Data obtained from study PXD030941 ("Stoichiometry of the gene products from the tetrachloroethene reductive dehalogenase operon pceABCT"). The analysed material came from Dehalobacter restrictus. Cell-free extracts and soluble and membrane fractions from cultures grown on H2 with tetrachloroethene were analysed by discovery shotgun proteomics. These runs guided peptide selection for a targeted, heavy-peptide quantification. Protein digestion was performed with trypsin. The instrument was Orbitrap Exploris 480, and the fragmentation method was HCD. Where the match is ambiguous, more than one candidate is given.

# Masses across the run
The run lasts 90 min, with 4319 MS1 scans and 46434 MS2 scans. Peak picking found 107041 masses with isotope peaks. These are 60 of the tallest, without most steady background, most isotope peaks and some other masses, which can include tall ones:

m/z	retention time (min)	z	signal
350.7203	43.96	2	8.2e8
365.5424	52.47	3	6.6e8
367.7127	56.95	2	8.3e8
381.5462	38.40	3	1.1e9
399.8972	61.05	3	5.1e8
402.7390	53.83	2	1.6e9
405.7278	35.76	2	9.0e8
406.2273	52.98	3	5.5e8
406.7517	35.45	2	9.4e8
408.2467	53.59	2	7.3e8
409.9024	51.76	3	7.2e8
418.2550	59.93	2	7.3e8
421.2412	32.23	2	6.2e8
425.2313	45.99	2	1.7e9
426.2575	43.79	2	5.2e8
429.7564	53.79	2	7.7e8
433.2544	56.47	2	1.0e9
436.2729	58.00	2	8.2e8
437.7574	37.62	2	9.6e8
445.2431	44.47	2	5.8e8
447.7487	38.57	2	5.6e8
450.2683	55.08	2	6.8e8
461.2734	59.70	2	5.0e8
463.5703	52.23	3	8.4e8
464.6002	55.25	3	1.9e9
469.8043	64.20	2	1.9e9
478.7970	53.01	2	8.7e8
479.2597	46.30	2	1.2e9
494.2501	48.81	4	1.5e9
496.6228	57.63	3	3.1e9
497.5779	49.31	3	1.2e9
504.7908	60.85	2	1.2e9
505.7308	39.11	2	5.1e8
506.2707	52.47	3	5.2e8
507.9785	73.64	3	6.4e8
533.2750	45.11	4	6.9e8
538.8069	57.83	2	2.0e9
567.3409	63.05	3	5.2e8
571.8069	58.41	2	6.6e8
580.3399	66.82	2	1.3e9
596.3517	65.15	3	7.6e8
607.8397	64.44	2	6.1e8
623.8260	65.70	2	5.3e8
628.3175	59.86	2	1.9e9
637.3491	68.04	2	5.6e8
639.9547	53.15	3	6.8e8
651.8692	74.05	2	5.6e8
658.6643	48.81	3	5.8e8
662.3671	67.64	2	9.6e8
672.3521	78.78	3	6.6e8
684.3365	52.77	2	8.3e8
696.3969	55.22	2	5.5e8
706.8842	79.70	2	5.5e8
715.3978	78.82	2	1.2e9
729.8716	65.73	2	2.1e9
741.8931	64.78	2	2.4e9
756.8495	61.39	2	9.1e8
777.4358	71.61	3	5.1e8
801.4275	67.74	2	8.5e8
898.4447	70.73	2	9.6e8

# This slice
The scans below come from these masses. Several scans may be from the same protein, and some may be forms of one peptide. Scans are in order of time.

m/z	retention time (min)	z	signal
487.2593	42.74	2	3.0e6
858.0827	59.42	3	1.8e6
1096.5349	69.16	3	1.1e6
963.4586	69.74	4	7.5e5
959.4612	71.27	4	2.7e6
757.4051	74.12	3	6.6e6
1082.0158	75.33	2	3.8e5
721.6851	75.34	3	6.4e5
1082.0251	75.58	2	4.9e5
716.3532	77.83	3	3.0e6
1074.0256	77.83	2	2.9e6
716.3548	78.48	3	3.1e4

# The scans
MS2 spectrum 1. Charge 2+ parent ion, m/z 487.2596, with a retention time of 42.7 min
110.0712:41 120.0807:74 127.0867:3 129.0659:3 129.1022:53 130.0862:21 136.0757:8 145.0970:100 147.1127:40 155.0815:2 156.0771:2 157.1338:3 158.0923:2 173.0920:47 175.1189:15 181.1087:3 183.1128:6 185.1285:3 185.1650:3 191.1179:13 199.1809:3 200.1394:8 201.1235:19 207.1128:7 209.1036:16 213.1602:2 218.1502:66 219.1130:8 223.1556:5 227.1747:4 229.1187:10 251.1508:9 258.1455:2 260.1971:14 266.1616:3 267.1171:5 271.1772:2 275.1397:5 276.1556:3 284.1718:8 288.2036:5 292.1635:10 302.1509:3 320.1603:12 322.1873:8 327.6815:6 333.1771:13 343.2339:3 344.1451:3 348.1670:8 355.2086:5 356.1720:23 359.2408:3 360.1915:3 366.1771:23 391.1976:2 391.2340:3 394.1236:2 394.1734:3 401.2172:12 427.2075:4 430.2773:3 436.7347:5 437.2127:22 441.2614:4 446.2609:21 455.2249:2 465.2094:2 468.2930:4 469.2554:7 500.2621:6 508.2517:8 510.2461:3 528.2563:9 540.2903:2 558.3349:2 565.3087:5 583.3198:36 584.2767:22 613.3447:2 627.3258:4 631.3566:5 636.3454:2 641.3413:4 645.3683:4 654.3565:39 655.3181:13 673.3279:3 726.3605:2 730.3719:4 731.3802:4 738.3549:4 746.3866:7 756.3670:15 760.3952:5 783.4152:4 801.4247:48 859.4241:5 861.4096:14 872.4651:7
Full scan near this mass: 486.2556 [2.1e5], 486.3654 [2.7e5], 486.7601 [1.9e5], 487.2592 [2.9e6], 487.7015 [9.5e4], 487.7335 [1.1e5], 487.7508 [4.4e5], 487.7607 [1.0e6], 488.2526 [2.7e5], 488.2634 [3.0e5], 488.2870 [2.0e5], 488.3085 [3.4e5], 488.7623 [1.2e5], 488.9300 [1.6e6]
Proposed peptides:
1. TAFAHLDAK (confidence 0.99)
Protein: ATP synthase subunit beta (atpD, A0A857DMA9)
Fragment ions:
* 110.0712 = imm. H
* 120.0807 = imm. F
* 129.1022 = y1-H2O
* 130.0862 = y1-NH3
* 145.0970 = a2
* 147.1127 = y1
* 155.0815 = b2-H2O
* 173.0920 = b2
* 181.1087 = int. AH-CO
* 191.1179 = int. AF-CO
* 200.1394 = y2-H2O
* 201.1235 = y2-NH3
* 209.1036 = int. AH
* 218.1502 = y2
* 219.1130 = int. AF
* 223.1556 = int. HL-CO
* 229.1187 = int. LD
* 251.1508 = int. HL
* 292.1635 = y5^2
* 302.1509 = b3-H2O
* 320.1603 = b3
* 322.1873 = int. AHL
* 327.6815 = y6^2
* 333.1771 = y3
* 356.1720 = int. FAH
* 366.1771 = int. HLD
* 391.1976 = b4
* 401.2172 = y7^2
* 427.2075 = int. AFAH
* 436.7347 = y8^2
* 437.2127 = int. AHLD
* 446.2609 = y4
* 469.2554 = int. FAHL
* 500.2621 = a5
* 510.2461 = b5-H2O
* 528.2563 = b5
* 565.3087 = y5-H2O
* 583.3198 = y5
* 613.3447 = a6
* 636.3454 = y6-H2O
* 641.3413 = b6
* 654.3565 = y6
* 738.3549 = b7-H2O
* 756.3670 = b7
* 783.4152 = y7-H2O
* 801.4247 = y7
* 872.4651 = y8

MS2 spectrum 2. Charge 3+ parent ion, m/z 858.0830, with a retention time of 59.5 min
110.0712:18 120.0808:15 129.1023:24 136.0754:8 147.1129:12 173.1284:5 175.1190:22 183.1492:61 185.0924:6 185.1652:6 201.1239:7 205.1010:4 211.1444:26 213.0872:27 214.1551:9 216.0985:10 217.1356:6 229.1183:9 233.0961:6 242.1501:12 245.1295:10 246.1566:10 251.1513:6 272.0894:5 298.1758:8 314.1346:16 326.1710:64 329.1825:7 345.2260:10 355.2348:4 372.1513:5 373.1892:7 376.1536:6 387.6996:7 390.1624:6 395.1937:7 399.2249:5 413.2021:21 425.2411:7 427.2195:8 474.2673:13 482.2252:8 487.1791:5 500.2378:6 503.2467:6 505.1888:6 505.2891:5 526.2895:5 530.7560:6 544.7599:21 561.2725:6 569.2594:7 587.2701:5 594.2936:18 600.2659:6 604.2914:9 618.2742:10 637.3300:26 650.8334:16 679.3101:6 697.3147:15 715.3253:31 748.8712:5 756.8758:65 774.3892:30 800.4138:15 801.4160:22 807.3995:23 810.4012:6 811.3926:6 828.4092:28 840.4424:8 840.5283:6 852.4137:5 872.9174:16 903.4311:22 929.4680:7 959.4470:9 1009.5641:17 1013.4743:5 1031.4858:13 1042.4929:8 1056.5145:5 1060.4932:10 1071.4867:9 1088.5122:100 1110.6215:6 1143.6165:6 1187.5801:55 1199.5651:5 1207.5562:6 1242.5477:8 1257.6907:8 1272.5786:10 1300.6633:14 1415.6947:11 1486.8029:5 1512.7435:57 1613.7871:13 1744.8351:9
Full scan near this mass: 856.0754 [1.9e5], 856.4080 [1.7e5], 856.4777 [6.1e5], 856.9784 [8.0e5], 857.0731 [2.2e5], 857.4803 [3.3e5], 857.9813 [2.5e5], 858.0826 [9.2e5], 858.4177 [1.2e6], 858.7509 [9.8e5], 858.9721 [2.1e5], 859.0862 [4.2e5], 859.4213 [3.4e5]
Proposed peptides:
1. PLDSSSQIMTPDIVGQEHYEVAR (confidence 0.99)
Protein: ATP synthase subunit beta (atpD, A0A857DMA9)
Fragment ions:
* 110.0712 = imm. H
* 136.0754 = imm. Y
* 175.1190 = y1
* 183.1492 = a2
* 185.0924 = int. PD-CO
* 201.1239 = int. LD-CO
* 205.1010 = int. MT-CO
* 211.1444 = b2
* 213.0872 = int. PD
* 214.1551 = int. QI-CO
* 216.0985 = int. SQ
* 217.1356 = int. IM-CO
* 229.1183 = int. LD
* 233.0961 = int. MT
* 242.1501 = int. QI
* 245.1295 = int. IM
* 246.1566 = y2
* 298.1758 = a3
* 314.1346 = int. TPD
* 326.1710 = b3
* 329.1825 = int. SQI
* 345.2260 = y3
* 373.1892 = int. QIM
* 387.6996 = y6^2
* 390.1624 = int. SSSQ
* 395.1937 = b4-H2O
* 413.2021 = b4
* 425.2411 = int. PDIV
* 427.2195 = int. TPDI
* 474.2673 = y4
* 482.2252 = b5-H2O
* 500.2378 = b5
* 544.7599 = y9^2
* 569.2594 = b6-H2O
* 587.2701 = b6
* 594.2936 = y10^2
* 637.3300 = y5
* 650.8334 = y11^2
* 697.3147 = b7-H2O
* 715.3253 = b7
* 756.8758 = y13^2
* 774.3892 = y6
* 800.4138 = a8
* 807.3995 = y14^2
* 810.4012 = b8-H2O
* 828.4092 = b8
* 852.4137 = prec-NH3^3
* 872.9174 = y15^2
* 903.4311 = y7
* 929.4680 = y16^2
* 959.4470 = b9
* 1013.4743 = y8-H2O
* 1031.4858 = y8
* 1042.4929 = b10-H2O
* 1060.4932 = b10
* 1071.4867 = y9-NH3
* 1088.5122 = y9
* 1187.5801 = y10
* 1199.5651 = b22^2
* 1272.5786 = b12
* 1300.6633 = y11
* 1415.6947 = y12
* 1512.7435 = y13
* 1613.7871 = y14
* 1744.8351 = y15

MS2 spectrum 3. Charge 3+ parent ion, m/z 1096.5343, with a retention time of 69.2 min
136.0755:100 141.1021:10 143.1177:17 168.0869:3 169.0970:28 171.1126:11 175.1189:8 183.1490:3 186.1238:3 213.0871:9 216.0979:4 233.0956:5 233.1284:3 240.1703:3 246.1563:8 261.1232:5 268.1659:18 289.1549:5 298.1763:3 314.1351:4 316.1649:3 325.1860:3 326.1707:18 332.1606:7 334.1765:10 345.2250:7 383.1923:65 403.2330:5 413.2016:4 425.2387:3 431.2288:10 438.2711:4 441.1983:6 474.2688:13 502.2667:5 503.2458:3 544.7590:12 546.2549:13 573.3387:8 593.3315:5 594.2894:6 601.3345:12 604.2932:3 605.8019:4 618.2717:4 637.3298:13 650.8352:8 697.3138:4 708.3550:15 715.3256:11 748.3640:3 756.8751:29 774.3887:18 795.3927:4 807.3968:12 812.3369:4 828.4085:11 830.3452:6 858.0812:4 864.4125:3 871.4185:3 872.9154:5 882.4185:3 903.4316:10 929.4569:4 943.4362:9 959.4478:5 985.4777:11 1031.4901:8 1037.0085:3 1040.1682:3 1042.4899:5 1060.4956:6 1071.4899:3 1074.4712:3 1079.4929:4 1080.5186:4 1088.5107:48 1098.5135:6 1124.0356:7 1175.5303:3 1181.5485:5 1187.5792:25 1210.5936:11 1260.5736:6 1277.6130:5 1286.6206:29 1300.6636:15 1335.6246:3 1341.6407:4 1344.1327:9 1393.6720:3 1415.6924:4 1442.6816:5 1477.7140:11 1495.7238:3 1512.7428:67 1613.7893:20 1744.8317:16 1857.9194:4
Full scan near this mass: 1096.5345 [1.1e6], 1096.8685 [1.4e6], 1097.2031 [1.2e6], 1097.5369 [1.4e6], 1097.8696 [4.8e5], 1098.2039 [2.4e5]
Against scan 2, the neutral mass is about 715.35 Da heavier. Shared peaks include scan 2's y12, y13, y13^2, y14, y14^2, y15, y15^2 and y16^2.
Proposed peptides:
1. GIYPAVDPLDSSSQIMTPDIVGQEHYEVAR (confidence 0.99)
Protein: ATP synthase subunit beta (atpD, A0A857DMA9)
Fragment ions:
* 136.0755 = imm. Y
* 141.1021 = int. PA-CO
* 143.1177 = a2
* 169.0970 = int. PA
* 171.1126 = b2
* 175.1189 = y1
* 213.0871 = int. DP
* 216.0979 = int. SQ
* 233.0956 = int. MT
* 233.1284 = int. YP-CO
* 246.1563 = y2
* 261.1232 = int. YP
* 268.1659 = int. PAV
* 314.1351 = int. TPD
* 316.1649 = b3-H2O
* 326.1707 = int. DPL
* 332.1606 = int. YPA
* 334.1765 = b3
* 345.2250 = y3
* 383.1923 = int. PAVD
* 403.2330 = a4
* 413.2016 = int. PLDS
* 425.2387 = int. VDPL
* 431.2288 = b4
* 441.1983 = int. DPLD
* 474.2688 = y4
* 502.2667 = b5
* 544.7590 = y9^2
* 573.3387 = a6
* 593.3315 = int. PAVDPL
* 594.2894 = y10^2
* 601.3345 = b6
* 637.3298 = y5
* 650.8352 = y11^2
* 708.3550 = y12^2
* 748.3640 = y13-NH3^2
* 756.8751 = y13^2
* 774.3887 = y6
* 807.3968 = y14^2
* 864.4125 = y15-NH3^2
* 872.9154 = y15^2
* 903.4316 = y7
* 929.4569 = y16^2
* 985.4777 = y27^3
* 1031.4901 = y8
* 1037.0085 = y18^2
* 1071.4899 = y9-NH3
* 1080.5186 = y19^2
* 1088.5107 = y9
* 1124.0356 = y20^2
* 1181.5485 = y21^2
* 1187.5792 = y10
* 1277.6130 = y23-H2O^2
* 1286.6206 = y23^2
* 1300.6636 = y11
* 1335.6246 = y24-NH3^2
* 1344.1327 = y24^2
* 1393.6720 = y25^2
* 1415.6924 = y12
* 1477.7140 = y27^2
* 1495.7238 = y13-NH3
* 1512.7428 = y13
* 1613.7893 = y14
* 1744.8317 = y15
* 1857.9194 = y16

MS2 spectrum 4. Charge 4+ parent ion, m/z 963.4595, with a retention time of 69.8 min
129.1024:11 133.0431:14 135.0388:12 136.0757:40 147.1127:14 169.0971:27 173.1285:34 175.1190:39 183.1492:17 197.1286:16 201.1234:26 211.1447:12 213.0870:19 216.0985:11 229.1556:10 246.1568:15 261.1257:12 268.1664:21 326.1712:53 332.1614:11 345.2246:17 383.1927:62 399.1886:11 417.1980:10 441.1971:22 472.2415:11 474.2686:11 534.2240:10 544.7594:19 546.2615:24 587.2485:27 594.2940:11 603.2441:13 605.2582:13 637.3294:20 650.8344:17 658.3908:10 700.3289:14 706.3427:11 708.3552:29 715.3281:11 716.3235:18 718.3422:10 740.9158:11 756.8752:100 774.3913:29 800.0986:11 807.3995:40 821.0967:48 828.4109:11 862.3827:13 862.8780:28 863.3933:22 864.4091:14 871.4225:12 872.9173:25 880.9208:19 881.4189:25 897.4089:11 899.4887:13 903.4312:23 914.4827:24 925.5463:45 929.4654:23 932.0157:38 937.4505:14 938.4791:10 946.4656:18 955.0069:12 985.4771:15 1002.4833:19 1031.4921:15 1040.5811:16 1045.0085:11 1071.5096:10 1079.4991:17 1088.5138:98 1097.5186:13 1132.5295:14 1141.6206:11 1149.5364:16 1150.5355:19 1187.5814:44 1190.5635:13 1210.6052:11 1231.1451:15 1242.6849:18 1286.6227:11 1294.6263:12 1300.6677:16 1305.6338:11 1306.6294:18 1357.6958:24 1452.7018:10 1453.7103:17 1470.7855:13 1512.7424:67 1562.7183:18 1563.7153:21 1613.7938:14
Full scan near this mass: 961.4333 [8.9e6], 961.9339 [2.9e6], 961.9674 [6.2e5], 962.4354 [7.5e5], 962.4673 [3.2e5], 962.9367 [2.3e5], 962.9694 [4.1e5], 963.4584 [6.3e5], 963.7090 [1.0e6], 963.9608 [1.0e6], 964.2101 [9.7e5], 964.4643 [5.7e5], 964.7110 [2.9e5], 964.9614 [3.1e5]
Compared with scan 3, the neutral mass is about 563.23 Da heavier. Recurring here: scan 3's y10^2, y11, y11^2, y12^2, y13, y13^2, y14 and y14^2.
Proposed peptides:
1. SISEMGIYPAVDPLDSSSQIM[Oxidation]TPDIVGQEHYEVAR (confidence 0.99)
Protein: ATP synthase subunit beta (atpD, A0A857DMA9)
Fragment ions:
* 136.0757 = imm. Y
* 169.0971 = int. PA
* 173.1285 = a2
* 175.1190 = y1
* 183.1492 = int. PL-CO
* 201.1234 = b2
* 211.1447 = int. PL
* 213.0870 = int. DP
* 216.0985 = int. SQ
* 246.1568 = y2
* 261.1257 = int. YP
* 268.1664 = int. PAV
* 326.1712 = int. DPL
* 332.1614 = int. YPA
* 345.2246 = y3
* 383.1927 = int. PAVD
* 399.1886 = b4-H2O
* 417.1980 = b4
* 441.1971 = int. DPLD
* 474.2686 = y4
* 544.7594 = y9^2
* 587.2485 = b6-H2O
* 594.2940 = y10^2
* 605.2582 = b6
* 637.3294 = y5
* 650.8344 = y11^2
* 700.3289 = b7-H2O
* 708.3552 = y12^2
* 718.3422 = b7
* 756.8752 = y13^2
* 774.3913 = y6
* 807.3995 = y14^2
* 863.3933 = b8-H2O
* 880.9208 = y15^2
* 881.4189 = y15^2+i
* 903.4312 = y7
* 937.4505 = y16^2
* 1031.4921 = y8
* 1045.0085 = y18^2
* 1088.5138 = y9
* 1187.5814 = y10
* 1294.6263 = y23^2
* 1300.6677 = y11
* 1512.7424 = y13
* 1613.7938 = y14

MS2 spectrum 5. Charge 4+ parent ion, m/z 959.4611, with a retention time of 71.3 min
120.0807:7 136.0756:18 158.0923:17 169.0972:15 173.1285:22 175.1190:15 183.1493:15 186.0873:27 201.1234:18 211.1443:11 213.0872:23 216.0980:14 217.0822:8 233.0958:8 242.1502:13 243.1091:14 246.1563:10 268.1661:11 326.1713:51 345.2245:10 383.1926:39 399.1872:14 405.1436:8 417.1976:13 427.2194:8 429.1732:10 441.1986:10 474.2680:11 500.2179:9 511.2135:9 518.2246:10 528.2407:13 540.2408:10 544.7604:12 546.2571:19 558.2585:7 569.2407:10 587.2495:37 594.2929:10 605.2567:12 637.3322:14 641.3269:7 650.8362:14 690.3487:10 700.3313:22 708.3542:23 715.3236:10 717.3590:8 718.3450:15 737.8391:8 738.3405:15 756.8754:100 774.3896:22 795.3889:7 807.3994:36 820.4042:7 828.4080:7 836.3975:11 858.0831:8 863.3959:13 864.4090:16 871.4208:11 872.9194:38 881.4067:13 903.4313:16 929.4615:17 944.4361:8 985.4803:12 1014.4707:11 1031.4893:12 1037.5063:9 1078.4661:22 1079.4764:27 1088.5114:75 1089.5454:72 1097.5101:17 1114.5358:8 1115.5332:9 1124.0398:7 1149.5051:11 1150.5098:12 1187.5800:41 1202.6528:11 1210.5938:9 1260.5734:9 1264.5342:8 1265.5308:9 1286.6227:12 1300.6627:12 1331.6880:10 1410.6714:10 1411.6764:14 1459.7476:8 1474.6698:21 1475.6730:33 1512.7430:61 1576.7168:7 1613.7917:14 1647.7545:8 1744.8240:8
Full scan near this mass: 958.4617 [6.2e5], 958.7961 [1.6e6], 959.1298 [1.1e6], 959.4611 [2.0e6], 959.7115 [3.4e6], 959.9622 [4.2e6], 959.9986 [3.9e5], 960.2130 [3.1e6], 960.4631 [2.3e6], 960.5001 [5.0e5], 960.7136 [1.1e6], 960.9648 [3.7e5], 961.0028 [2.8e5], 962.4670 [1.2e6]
Compared with scan 4, this peptide measures about 15.99 Da lighter. The peaks in common include scan 4's y10^2, y11, y11^2, y12^2, y13, y13^2, y14 and y14^2. Shifted by that mass, divided by the ion's charge: that scan's y15^2 to 872.9194, y16^2 to 929.4615, y23^2 to 1286.6227.
Proposed peptides:
1. SISEMGIYPAVDPLDSSSQIMTPDIVGQEHYEVAR (confidence 0.99)
Protein: ATP synthase subunit beta (atpD, A0A857DMA9)
Fragment ions:
* 136.0756 = imm. Y
* 158.0923 = y1-NH3
* 169.0972 = int. PA
* 173.1285 = a2
* 175.1190 = y1
* 183.1493 = int. PL-CO
* 186.0873 = int. GQ
* 201.1234 = b2
* 211.1443 = int. PL
* 213.0872 = int. DP
* 216.0980 = int. SQ
* 217.0822 = int. SE
* 233.0958 = int. MT
* 246.1563 = y2
* 268.1661 = int. PAV
* 326.1713 = int. DPL
* 345.2245 = y3
* 383.1926 = int. PAVD
* 399.1872 = b4-H2O
* 405.1436 = int. SEMG
* 417.1976 = b4
* 427.2194 = int. TPDI
* 441.1986 = int. DPLD
* 474.2680 = y4
* 544.7604 = y9^2
* 587.2495 = b6-H2O
* 594.2929 = y10^2
* 605.2567 = b6
* 637.3322 = y5
* 650.8362 = y11^2
* 690.3487 = a7
* 700.3313 = b7-H2O
* 708.3542 = y12^2
* 718.3450 = b7
* 756.8754 = y13^2
* 774.3896 = y6
* 807.3994 = y14^2
* 858.0831 = y23^3
* 863.3959 = b8-H2O
* 864.4090 = y15-NH3^2
* 872.9194 = y15^2
* 881.4067 = b8
* 903.4313 = y7
* 929.4615 = y16^2
* 985.4803 = y27^3
* 1014.4707 = y8-NH3
* 1031.4893 = y8
* 1088.5114 = y9
* 1115.5332 = y20-NH3^2
* 1124.0398 = y20^2
* 1187.5800 = y10
* 1286.6227 = y23^2
* 1300.6627 = y11
* 1512.7430 = y13
* 1613.7917 = y14
* 1744.8240 = y15
Likely interfering peptide: GALAFQEIPSYVLEEPR, charge 2, m/z 960.00; its peaks: b3 242.1502, b7 717.3590, y11 1331.6880, y12 1459.7476

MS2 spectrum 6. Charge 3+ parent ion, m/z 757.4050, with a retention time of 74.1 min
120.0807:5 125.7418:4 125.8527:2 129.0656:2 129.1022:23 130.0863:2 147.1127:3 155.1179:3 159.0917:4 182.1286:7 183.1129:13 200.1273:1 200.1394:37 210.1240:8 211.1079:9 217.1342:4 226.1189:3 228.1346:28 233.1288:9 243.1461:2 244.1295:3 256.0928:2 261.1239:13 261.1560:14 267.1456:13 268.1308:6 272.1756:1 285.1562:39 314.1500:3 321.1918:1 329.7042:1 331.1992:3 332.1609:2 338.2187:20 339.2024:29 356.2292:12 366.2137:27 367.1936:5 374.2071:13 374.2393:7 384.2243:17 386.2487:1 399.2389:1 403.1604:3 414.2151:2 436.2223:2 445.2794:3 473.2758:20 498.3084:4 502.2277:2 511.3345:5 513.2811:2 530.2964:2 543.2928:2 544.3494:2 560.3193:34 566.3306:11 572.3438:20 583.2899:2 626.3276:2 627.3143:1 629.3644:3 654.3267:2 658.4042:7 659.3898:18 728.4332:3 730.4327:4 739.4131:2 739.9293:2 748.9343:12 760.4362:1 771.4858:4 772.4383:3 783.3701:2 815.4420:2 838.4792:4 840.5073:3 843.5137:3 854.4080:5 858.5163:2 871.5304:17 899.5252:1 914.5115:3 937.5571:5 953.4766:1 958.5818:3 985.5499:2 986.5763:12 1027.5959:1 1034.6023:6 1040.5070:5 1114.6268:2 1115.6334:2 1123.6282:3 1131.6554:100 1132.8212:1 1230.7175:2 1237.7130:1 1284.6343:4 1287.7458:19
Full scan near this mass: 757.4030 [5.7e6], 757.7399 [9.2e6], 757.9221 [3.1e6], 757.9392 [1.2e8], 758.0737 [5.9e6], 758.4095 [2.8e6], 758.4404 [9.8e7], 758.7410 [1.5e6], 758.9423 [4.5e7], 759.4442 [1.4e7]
Proposed peptides:
1. RIQIFLSQPFSVAEAFTGMK (confidence 0.90)
Protein: ATP synthase subunit beta (atpD, A0A857DMA9)
Fragment ions:
* 120.0807 = imm. F
* 129.1022 = y1-H2O
* 130.0863 = y1-NH3
* 147.1127 = y1
* 261.1239 = y2-NH3
* 321.1918 = b5-NH3^2
* 329.7042 = b5^2
* 386.2487 = b6^2
* 436.2223 = y4
* 511.3345 = b4
* 583.2899 = y5
* 654.3267 = y6
* 658.4042 = b5
* 771.4858 = b6
* 783.3701 = y7
* 840.5073 = b7-H2O
* 854.4080 = y8
* 858.5163 = b7
* 953.4766 = y9
* 958.5818 = a8
* 986.5763 = b8
* 1040.5070 = y10
* 1284.6343 = y12
Likely interfering peptide: QVGVPYIVVWLNK, charge 2, m/z 757.94; its peaks: b2 228.1346, y2 261.1560, b3 285.1562, y3 374.2393, b4 384.2243, y4 560.3193, y5 659.3898, y8 1034.6023, y9 1131.6554, y10 1230.7175, y11 1287.7458

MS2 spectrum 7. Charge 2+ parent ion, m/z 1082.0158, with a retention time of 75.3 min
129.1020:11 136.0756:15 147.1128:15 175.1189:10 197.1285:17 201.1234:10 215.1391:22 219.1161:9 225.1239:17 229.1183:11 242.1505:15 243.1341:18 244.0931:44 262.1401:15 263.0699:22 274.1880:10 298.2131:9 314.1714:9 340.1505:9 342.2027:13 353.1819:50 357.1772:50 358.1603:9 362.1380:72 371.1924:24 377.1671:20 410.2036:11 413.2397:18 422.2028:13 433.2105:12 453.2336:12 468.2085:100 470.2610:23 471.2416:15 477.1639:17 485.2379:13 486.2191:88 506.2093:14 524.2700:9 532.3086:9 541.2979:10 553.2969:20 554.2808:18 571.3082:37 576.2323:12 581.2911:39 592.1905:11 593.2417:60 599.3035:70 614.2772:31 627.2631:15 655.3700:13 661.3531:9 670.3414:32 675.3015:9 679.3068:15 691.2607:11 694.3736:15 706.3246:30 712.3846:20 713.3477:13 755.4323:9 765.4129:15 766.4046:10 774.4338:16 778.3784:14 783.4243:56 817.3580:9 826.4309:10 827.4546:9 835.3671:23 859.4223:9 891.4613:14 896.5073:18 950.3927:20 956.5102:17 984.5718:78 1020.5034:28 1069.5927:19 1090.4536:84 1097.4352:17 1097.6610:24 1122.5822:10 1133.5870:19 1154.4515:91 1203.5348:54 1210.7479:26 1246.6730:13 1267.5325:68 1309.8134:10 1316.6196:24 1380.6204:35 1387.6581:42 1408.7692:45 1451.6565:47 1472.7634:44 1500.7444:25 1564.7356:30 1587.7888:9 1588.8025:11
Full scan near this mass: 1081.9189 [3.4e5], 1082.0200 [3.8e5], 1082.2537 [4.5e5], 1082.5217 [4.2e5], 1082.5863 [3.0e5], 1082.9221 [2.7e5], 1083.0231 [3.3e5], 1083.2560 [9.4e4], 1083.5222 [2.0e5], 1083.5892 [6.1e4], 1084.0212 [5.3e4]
Proposed peptides:
1. ELQDIIAILGM[Oxidation]DELSEDDK (confidence 0.90)
Protein: ATP synthase subunit beta (atpD, A0A857DMA9)
Fragment ions:
* 129.1020 = y1-H2O
* 147.1128 = y1
* 201.1234 = int. LS
* 215.1391 = a2
* 225.1239 = b2-H2O
* 229.1183 = int. DI
* 242.1505 = int. LQ
* 243.1341 = b2
* 244.0931 = int. QD
* 262.1401 = y2
* 263.0699 = int. M[Oxidation]D
* 298.2131 = int. IIA
* 340.1505 = int. DEL-H2O
* 342.2027 = int. DII
* 353.1819 = b3-H2O
* 357.1772 = int. LQD
* 358.1603 = int. DEL
* 371.1924 = b3
* 377.1671 = y3
* 413.2397 = int. DIIA
* 468.2085 = b4-H2O
* 470.2610 = int. LQDI
* 486.2191 = b4
* 506.2093 = y4
* 571.3082 = a5
* 581.2911 = b5-H2O
* 593.2417 = y5
* 599.3035 = b5
* 694.3736 = b6-H2O
* 706.3246 = y6
* 712.3846 = b6
* 755.4323 = a7
* 765.4129 = b7-H2O
* 766.4046 = b7-NH3
* 783.4243 = b7
* 817.3580 = y7-H2O
* 835.3671 = y7
* 896.5073 = b8
* 950.3927 = y8
* 1090.4536 = y10-CH4SO
* 1097.4352 = y9
* 1154.4515 = y10
* 1203.5348 = y11-CH4SO
* 1267.5325 = y11
* 1316.6196 = y12-CH4SO
* 1380.6204 = y12
* 1387.6581 = y13-CH4SO
* 1451.6565 = y13
* 1500.7444 = y14-CH4SO
* 1564.7356 = y14

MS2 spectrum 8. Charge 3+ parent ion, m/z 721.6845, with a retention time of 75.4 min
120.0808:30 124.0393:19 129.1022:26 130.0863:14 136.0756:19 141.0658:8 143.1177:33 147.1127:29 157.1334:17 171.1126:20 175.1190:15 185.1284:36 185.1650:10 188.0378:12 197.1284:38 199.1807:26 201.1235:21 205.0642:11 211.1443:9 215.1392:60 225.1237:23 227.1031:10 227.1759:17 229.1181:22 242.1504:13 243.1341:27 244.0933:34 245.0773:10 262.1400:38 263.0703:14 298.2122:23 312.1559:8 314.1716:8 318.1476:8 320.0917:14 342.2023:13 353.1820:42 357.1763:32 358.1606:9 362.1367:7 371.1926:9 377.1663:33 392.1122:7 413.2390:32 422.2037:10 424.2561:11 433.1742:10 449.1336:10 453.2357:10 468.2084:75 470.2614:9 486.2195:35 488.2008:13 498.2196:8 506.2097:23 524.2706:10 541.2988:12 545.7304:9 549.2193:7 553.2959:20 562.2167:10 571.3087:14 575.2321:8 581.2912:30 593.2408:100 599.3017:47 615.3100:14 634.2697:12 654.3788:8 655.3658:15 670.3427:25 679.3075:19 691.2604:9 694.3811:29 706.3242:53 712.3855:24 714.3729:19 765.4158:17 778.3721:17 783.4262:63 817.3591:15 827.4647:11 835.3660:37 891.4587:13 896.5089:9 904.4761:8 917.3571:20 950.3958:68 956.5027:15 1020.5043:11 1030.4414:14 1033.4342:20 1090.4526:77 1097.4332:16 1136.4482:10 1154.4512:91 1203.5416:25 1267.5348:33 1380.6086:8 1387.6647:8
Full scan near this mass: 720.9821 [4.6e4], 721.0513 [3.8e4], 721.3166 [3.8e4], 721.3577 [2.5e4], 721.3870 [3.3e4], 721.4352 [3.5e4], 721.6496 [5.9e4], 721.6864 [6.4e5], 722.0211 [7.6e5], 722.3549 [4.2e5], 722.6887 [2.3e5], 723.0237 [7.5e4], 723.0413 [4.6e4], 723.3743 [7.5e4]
Same neutral mass as scan 7, at another charge and at about the same time. The peaks in common include that scan's y5, y6, y7, y8, y9, y10, y11 and y12.
Proposed peptides:
1. ELQDIIAILGM[Oxidation]DELSEDDK (confidence 0.99)
Protein: ATP synthase subunit beta (atpD, A0A857DMA9)
Fragment ions:
* 129.1022 = y1-H2O
* 130.0863 = y1-NH3
* 143.1177 = int. LG-CO
* 147.1127 = y1
* 157.1334 = int. IA-CO
* 171.1126 = int. LG
* 185.1284 = int. IA
* 199.1807 = int. II-CO
* 201.1235 = int. LS
* 205.0642 = int. GM[Oxidation]
* 215.1392 = a2
* 225.1237 = b2-H2O
* 227.1759 = int. II
* 229.1181 = int. DI
* 242.1504 = int. LQ
* 243.1341 = b2
* 244.0933 = int. QD
* 245.0773 = int. DE
* 262.1400 = y2
* 263.0703 = int. M[Oxidation]D
* 298.2122 = int. IIA
* 318.1476 = int. LGM[Oxidation]
* 320.0917 = int. GM[Oxidation]D
* 342.2023 = int. DII
* 353.1820 = b3-H2O
* 357.1763 = int. LQD
* 358.1606 = int. DEL
* 371.1926 = b3
* 377.1663 = y3
* 392.1122 = int. M[Oxidation]DE
* 413.2390 = int. DIIA
* 433.1742 = int. LGM[Oxidation]D
* 449.1336 = int. GM[Oxidation]DE
* 468.2084 = b4-H2O
* 470.2614 = int. LQDI
* 486.2195 = b4
* 488.2008 = y4-H2O
* 506.2097 = y4
* 549.2193 = y9^2
* 571.3087 = a5
* 575.2321 = y5-H2O
* 581.2912 = b5-H2O
* 593.2408 = y5
* 599.3017 = b5
* 634.2697 = y11^2
* 694.3811 = b6-H2O
* 706.3242 = y6
* 712.3855 = b6
* 765.4158 = b7-H2O
* 783.4262 = b7
* 817.3591 = y7-H2O
* 835.3660 = y7
* 896.5089 = b8
* 950.3958 = y8
* 1033.4342 = y9-CH4SO
* 1090.4526 = y10-CH4SO
* 1097.4332 = y9
* 1136.4482 = y10-H2O
* 1154.4512 = y10
* 1203.5416 = y11-CH4SO
* 1267.5348 = y11
* 1380.6086 = y12
* 1387.6647 = y13-CH4SO
Likely interfering peptide: VDM[Oxidation]VDDPELLELVEM[Oxidation]EVR, charge 3, m/z 721.68; its peaks: y1 175.1190, b3 362.1367, y5 679.3075, b6 691.2604, y6 778.3721, y7 891.4587, b8 917.3571, y8 1020.5043, b9 1030.4414

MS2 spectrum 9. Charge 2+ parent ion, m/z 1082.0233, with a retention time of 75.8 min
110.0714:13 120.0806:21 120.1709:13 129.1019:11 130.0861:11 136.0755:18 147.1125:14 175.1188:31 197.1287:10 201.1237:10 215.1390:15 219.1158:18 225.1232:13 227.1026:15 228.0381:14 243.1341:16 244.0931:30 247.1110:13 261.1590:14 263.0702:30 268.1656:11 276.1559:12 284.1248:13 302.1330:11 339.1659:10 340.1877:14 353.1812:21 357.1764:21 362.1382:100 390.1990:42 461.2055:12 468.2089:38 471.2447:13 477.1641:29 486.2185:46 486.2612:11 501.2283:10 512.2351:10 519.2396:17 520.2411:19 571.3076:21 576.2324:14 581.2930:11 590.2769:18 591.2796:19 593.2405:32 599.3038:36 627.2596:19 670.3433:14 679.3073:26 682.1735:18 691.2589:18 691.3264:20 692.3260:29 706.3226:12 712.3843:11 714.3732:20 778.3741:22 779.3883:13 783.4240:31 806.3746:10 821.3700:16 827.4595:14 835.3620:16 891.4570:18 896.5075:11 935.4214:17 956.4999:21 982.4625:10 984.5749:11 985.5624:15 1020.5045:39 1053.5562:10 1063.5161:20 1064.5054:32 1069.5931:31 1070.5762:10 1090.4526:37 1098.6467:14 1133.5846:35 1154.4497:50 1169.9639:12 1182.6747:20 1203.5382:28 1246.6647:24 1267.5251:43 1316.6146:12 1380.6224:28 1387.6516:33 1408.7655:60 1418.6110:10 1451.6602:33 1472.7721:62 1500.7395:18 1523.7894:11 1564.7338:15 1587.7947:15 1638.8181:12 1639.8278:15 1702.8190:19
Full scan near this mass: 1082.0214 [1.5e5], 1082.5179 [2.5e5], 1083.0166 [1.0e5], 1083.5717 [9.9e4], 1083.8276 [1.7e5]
The same neutral mass as scan 8, at another charge and at about the same time. Recurring here: scan 8's b8, y1, y5, y6, y7, y10, y11 and y12.
Proposed peptides:
1. ELQDIIAILGM[Oxidation]DELSEDDK (confidence 0.99)
Protein: ATP synthase subunit beta (atpD, A0A857DMA9)
Fragment ions:
* 129.1019 = y1-H2O
* 130.0861 = y1-NH3
* 147.1125 = y1
* 215.1390 = a2
* 225.1232 = b2-H2O
* 243.1341 = b2
* 353.1812 = b3-H2O
* 357.1764 = int. LQD
* 468.2089 = b4-H2O
* 486.2185 = b4
* 571.3076 = a5
* 581.2930 = b5-H2O
* 593.2405 = y5
* 599.3038 = b5
* 706.3226 = y6
* 712.3843 = b6
* 783.4240 = b7
* 835.3620 = y7
* 896.5075 = b8
* 1090.4526 = y10-CH4SO
* 1154.4497 = y10
* 1203.5382 = y11-CH4SO
* 1267.5251 = y11
* 1316.6146 = y12-CH4SO
* 1380.6224 = y12
* 1387.6516 = y13-CH4SO
* 1451.6602 = y13
* 1500.7395 = y14-CH4SO
* 1564.7338 = y14
* 1639.8278 = b15-H2O

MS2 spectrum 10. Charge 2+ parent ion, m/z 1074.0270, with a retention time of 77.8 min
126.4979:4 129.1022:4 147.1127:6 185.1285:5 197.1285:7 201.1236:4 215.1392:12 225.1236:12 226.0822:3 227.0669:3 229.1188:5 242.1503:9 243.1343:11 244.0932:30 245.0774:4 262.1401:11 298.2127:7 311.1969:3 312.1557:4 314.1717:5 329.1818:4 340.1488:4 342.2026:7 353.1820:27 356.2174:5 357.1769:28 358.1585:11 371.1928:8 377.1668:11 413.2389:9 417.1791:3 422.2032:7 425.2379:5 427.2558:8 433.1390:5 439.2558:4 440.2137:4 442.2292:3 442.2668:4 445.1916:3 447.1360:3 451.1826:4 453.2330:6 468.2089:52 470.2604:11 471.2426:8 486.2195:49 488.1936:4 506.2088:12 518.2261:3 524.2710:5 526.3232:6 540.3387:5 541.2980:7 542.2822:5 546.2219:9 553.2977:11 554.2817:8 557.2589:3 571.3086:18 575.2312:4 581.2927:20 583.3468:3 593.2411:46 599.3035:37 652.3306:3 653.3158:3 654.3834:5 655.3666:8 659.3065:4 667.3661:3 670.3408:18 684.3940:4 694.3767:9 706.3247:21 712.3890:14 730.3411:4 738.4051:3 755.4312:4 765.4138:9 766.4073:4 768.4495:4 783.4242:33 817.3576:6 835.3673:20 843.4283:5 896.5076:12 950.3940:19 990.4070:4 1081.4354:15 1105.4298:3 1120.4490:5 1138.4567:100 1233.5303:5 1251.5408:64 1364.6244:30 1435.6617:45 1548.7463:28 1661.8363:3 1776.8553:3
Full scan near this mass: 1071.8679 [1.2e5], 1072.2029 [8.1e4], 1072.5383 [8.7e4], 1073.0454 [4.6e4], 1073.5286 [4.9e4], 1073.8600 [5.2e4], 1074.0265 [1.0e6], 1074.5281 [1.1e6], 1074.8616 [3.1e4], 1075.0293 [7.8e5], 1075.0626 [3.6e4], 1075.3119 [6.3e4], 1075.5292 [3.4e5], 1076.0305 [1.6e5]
Against scan 7, the neutral mass is about 15.98 Da lighter. Shared peaks include that scan's y1, y2, y3, y4, y5, y6, y7 and y8. Shifted by that mass: scan 7's y9 to 1081.4354, y10 to 1138.4567, y11 to 1251.5408, y12 to 1364.6244, y13 to 1435.6617.
Proposed peptides:
1. ELQDIIAILGMDELSEDDK (confidence 0.99)
Protein: ATP synthase subunit beta (atpD, A0A857DMA9)
Fragment ions:
* 129.1022 = y1-H2O
* 147.1127 = y1
* 185.1285 = int. IA
* 201.1236 = int. LS
* 215.1392 = a2
* 225.1236 = b2-H2O
* 227.0669 = int. DE-H2O
* 229.1188 = int. DI
* 242.1503 = int. LQ
* 243.1343 = b2
* 244.0932 = int. QD
* 245.0774 = int. DE
* 262.1401 = y2
* 298.2127 = int. IIA
* 340.1488 = int. DEL-H2O
* 342.2026 = int. DII
* 353.1820 = b3-H2O
* 357.1769 = int. LQD
* 358.1585 = int. DEL
* 371.1928 = b3
* 377.1668 = y3
* 413.2389 = int. DIIA
* 417.1791 = int. LGMD
* 433.1390 = int. GMDE
* 445.1916 = int. DELS
* 447.1360 = int. SEDD
* 468.2089 = b4-H2O
* 470.2604 = int. LQDI
* 486.2195 = b4
* 488.1936 = y4-H2O
* 506.2088 = y4
* 571.3086 = a5
* 575.2312 = y5-H2O
* 581.2927 = b5-H2O
* 593.2411 = y5
* 599.3035 = b5
* 684.3940 = a6
* 694.3767 = b6-H2O
* 706.3247 = y6
* 712.3890 = b6
* 755.4312 = a7
* 765.4138 = b7-H2O
* 783.4242 = b7
* 817.3576 = y7-H2O
* 835.3673 = y7
* 896.5076 = b8
* 950.3940 = y8
* 1081.4354 = y9
* 1120.4490 = y10-H2O
* 1138.4567 = y10
* 1233.5303 = y11-H2O
* 1251.5408 = y11
* 1364.6244 = y12
* 1435.6617 = y13
* 1548.7463 = y14
* 1661.8363 = y15
* 1776.8553 = y16

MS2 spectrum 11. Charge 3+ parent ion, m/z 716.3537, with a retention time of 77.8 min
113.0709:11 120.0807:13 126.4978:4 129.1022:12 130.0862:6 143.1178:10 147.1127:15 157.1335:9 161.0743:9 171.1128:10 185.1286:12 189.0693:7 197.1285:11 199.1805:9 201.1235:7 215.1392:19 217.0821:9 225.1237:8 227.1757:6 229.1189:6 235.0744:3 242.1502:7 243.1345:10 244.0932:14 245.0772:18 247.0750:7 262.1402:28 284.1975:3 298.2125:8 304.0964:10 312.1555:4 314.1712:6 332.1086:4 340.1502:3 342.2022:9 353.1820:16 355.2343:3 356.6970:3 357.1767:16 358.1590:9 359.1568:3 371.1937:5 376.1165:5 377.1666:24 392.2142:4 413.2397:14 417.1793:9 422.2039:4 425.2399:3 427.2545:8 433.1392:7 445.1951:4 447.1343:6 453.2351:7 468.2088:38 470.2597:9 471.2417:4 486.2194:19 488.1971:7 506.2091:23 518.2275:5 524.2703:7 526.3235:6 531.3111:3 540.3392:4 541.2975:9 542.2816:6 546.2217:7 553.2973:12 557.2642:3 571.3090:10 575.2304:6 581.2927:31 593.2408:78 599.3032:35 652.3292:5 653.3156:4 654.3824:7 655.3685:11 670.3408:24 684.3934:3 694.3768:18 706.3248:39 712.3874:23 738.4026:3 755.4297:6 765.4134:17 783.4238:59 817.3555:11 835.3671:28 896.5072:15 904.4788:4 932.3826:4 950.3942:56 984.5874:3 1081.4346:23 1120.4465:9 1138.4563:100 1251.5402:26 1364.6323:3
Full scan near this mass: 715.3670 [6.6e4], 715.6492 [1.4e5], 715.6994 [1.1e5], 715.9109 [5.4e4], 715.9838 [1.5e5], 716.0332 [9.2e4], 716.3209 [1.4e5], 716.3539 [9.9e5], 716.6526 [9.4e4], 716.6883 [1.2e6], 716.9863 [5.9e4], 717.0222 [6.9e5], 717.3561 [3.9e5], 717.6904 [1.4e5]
Same neutral mass as scan 10, at another charge and at about the same time. Recurring here: scan 10's y5, y6, y7, y8, y9, y10, y11 and y12.
Proposed peptides:
1. ELQDIIAILGMDELSEDDK (confidence 0.99)
Protein: ATP synthase subunit beta (atpD, A0A857DMA9)
Fragment ions:
* 129.1022 = y1-H2O
* 130.0862 = y1-NH3
* 143.1178 = int. LG-CO
* 147.1127 = y1
* 157.1335 = int. IA-CO
* 161.0743 = int. GM-CO
* 171.1128 = int. LG
* 185.1286 = int. IA
* 189.0693 = int. GM
* 199.1805 = int. II-CO
* 201.1235 = int. LS
* 215.1392 = a2
* 217.0821 = int. SE
* 225.1237 = b2-H2O
* 227.1757 = int. II
* 229.1189 = int. DI
* 242.1502 = int. LQ
* 243.1345 = b2
* 244.0932 = int. QD
* 245.0772 = int. DE
* 247.0750 = int. MD
* 262.1402 = y2
* 284.1975 = int. ILG
* 298.2125 = int. IIA
* 304.0964 = int. GMD
* 332.1086 = int. SED
* 340.1502 = int. DEL-H2O
* 342.2022 = int. DII
* 353.1820 = b3-H2O
* 355.2343 = int. AILG
* 357.1767 = int. LQD
* 358.1590 = int. DEL
* 359.1568 = y3-H2O
* 371.1937 = b3
* 376.1165 = int. MDE
* 377.1666 = y3
* 413.2397 = int. DIIA
* 417.1793 = int. LGMD
* 433.1392 = int. GMDE
* 445.1951 = int. DELS
* 447.1343 = int. SEDD
* 468.2088 = b4-H2O
* 470.2597 = int. LQDI
* 486.2194 = b4
* 488.1971 = y4-H2O
* 506.2091 = y4
* 571.3090 = a5
* 575.2304 = y5-H2O
* 581.2927 = b5-H2O
* 593.2408 = y5
* 599.3032 = b5
* 684.3934 = a6
* 694.3768 = b6-H2O
* 706.3248 = y6
* 712.3874 = b6
* 755.4297 = a7
* 765.4134 = b7-H2O
* 783.4238 = b7
* 817.3555 = y7-H2O
* 835.3671 = y7
* 896.5072 = b8
* 932.3826 = y8-H2O
* 950.3942 = y8
* 1081.4346 = y9
* 1120.4465 = y10-H2O
* 1138.4563 = y10
* 1251.5402 = y11
* 1364.6323 = y12

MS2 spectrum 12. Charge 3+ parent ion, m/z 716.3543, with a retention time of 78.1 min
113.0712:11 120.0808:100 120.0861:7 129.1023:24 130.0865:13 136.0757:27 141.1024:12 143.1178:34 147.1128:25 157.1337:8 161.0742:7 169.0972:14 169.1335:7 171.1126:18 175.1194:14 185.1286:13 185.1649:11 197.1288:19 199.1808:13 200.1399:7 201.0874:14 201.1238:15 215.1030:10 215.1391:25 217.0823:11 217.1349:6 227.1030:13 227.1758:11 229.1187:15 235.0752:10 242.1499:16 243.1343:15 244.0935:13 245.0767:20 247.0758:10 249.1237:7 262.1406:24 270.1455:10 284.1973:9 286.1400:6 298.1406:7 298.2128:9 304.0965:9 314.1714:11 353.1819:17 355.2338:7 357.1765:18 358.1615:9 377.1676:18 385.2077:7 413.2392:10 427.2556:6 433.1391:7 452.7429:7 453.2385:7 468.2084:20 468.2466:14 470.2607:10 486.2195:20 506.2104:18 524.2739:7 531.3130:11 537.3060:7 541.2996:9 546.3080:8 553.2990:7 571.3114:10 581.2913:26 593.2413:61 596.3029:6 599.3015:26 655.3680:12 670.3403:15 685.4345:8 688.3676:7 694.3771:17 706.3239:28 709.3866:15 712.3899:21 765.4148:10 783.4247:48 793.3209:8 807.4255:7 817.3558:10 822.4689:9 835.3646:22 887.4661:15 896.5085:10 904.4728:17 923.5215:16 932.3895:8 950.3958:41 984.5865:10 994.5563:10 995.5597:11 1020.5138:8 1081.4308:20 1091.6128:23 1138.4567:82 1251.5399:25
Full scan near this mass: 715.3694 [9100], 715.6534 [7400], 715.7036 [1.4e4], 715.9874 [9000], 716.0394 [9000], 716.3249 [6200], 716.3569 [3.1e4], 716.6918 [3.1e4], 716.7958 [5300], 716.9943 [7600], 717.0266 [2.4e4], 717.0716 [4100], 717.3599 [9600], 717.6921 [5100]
Same neutral mass as scan 10, in a different charge state and at about the same time. Shared peaks include scan 10's y4, y5, y6, y7, y8, y9, y10 and y11.
Proposed peptides:
1. ELQDIIAILGMDELSEDDK (confidence 0.99)
Protein: ATP synthase subunit beta (atpD, A0A857DMA9)
Fragment ions:
* 129.1023 = y1-H2O
* 130.0865 = y1-NH3
* 143.1178 = int. LG-CO
* 147.1128 = y1
* 157.1337 = int. IA-CO
* 171.1126 = int. LG
* 185.1286 = int. IA
* 199.1808 = int. II-CO
* 201.1238 = int. LS
* 215.1391 = a2
* 217.0823 = int. SE
* 227.1758 = int. II
* 229.1187 = int. DI
* 242.1499 = int. LQ
* 243.1343 = b2
* 244.0935 = int. QD
* 245.0767 = int. DE
* 247.0758 = int. MD
* 262.1406 = y2
* 284.1973 = int. ILG
* 298.2128 = int. IIA
* 304.0965 = int. GMD
* 353.1819 = b3-H2O
* 355.2338 = int. AILG
* 357.1765 = int. LQD
* 358.1615 = int. DEL
* 377.1676 = y3
* 413.2392 = int. DIIA
* 433.1391 = int. GMDE
* 468.2084 = b4-H2O
* 470.2607 = int. LQDI
* 486.2195 = b4
* 506.2104 = y4
* 571.3114 = a5
* 581.2913 = b5-H2O
* 593.2413 = y5
* 599.3015 = b5
* 694.3771 = b6-H2O
* 706.3239 = y6
* 712.3899 = b6
* 765.4148 = b7-H2O
* 783.4247 = b7
* 817.3558 = y7-H2O
* 835.3646 = y7
* 896.5085 = b8
* 932.3895 = y8-H2O
* 950.3958 = y8
* 1081.4308 = y9
* 1138.4567 = y10
* 1251.5399 = y11

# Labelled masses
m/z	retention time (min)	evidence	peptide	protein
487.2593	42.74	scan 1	TAFAHLDAK	atpD
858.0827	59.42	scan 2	PLDSSSQIMTPDIVGQEHYEVAR	atpD
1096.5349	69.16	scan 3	GIYPAVDPLDSSSQIMTPDIVGQEHYEVAR	atpD
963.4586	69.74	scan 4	SISEMGIYPAVDPLDSSSQIM[Oxidation]TPDIVGQEHYEVAR	atpD
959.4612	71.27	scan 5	SISEMGIYPAVDPLDSSSQIMTPDIVGQEHYEVAR	atpD
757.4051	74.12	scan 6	RIQIFLSQPFSVAEAFTGMK	atpD
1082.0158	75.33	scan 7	ELQDIIAILGM[Oxidation]DELSEDDK	atpD
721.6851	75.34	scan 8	ELQDIIAILGM[Oxidation]DELSEDDK	atpD
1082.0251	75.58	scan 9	ELQDIIAILGM[Oxidation]DELSEDDK	atpD
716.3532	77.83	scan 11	ELQDIIAILGMDELSEDDK	atpD
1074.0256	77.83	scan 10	ELQDIIAILGMDELSEDDK	atpD
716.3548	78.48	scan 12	ELQDIIAILGMDELSEDDK	atpD

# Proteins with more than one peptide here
- Scans 1, 2, 3, 4, 5, 6, 7, 8, 9, 10, 11 and 12: 6 peptides of ATP synthase subunit beta (atpD, A0A857DMA9). These scans cover residues 315-323, 329-363, 374-392 and 400-419 of its 467 residues.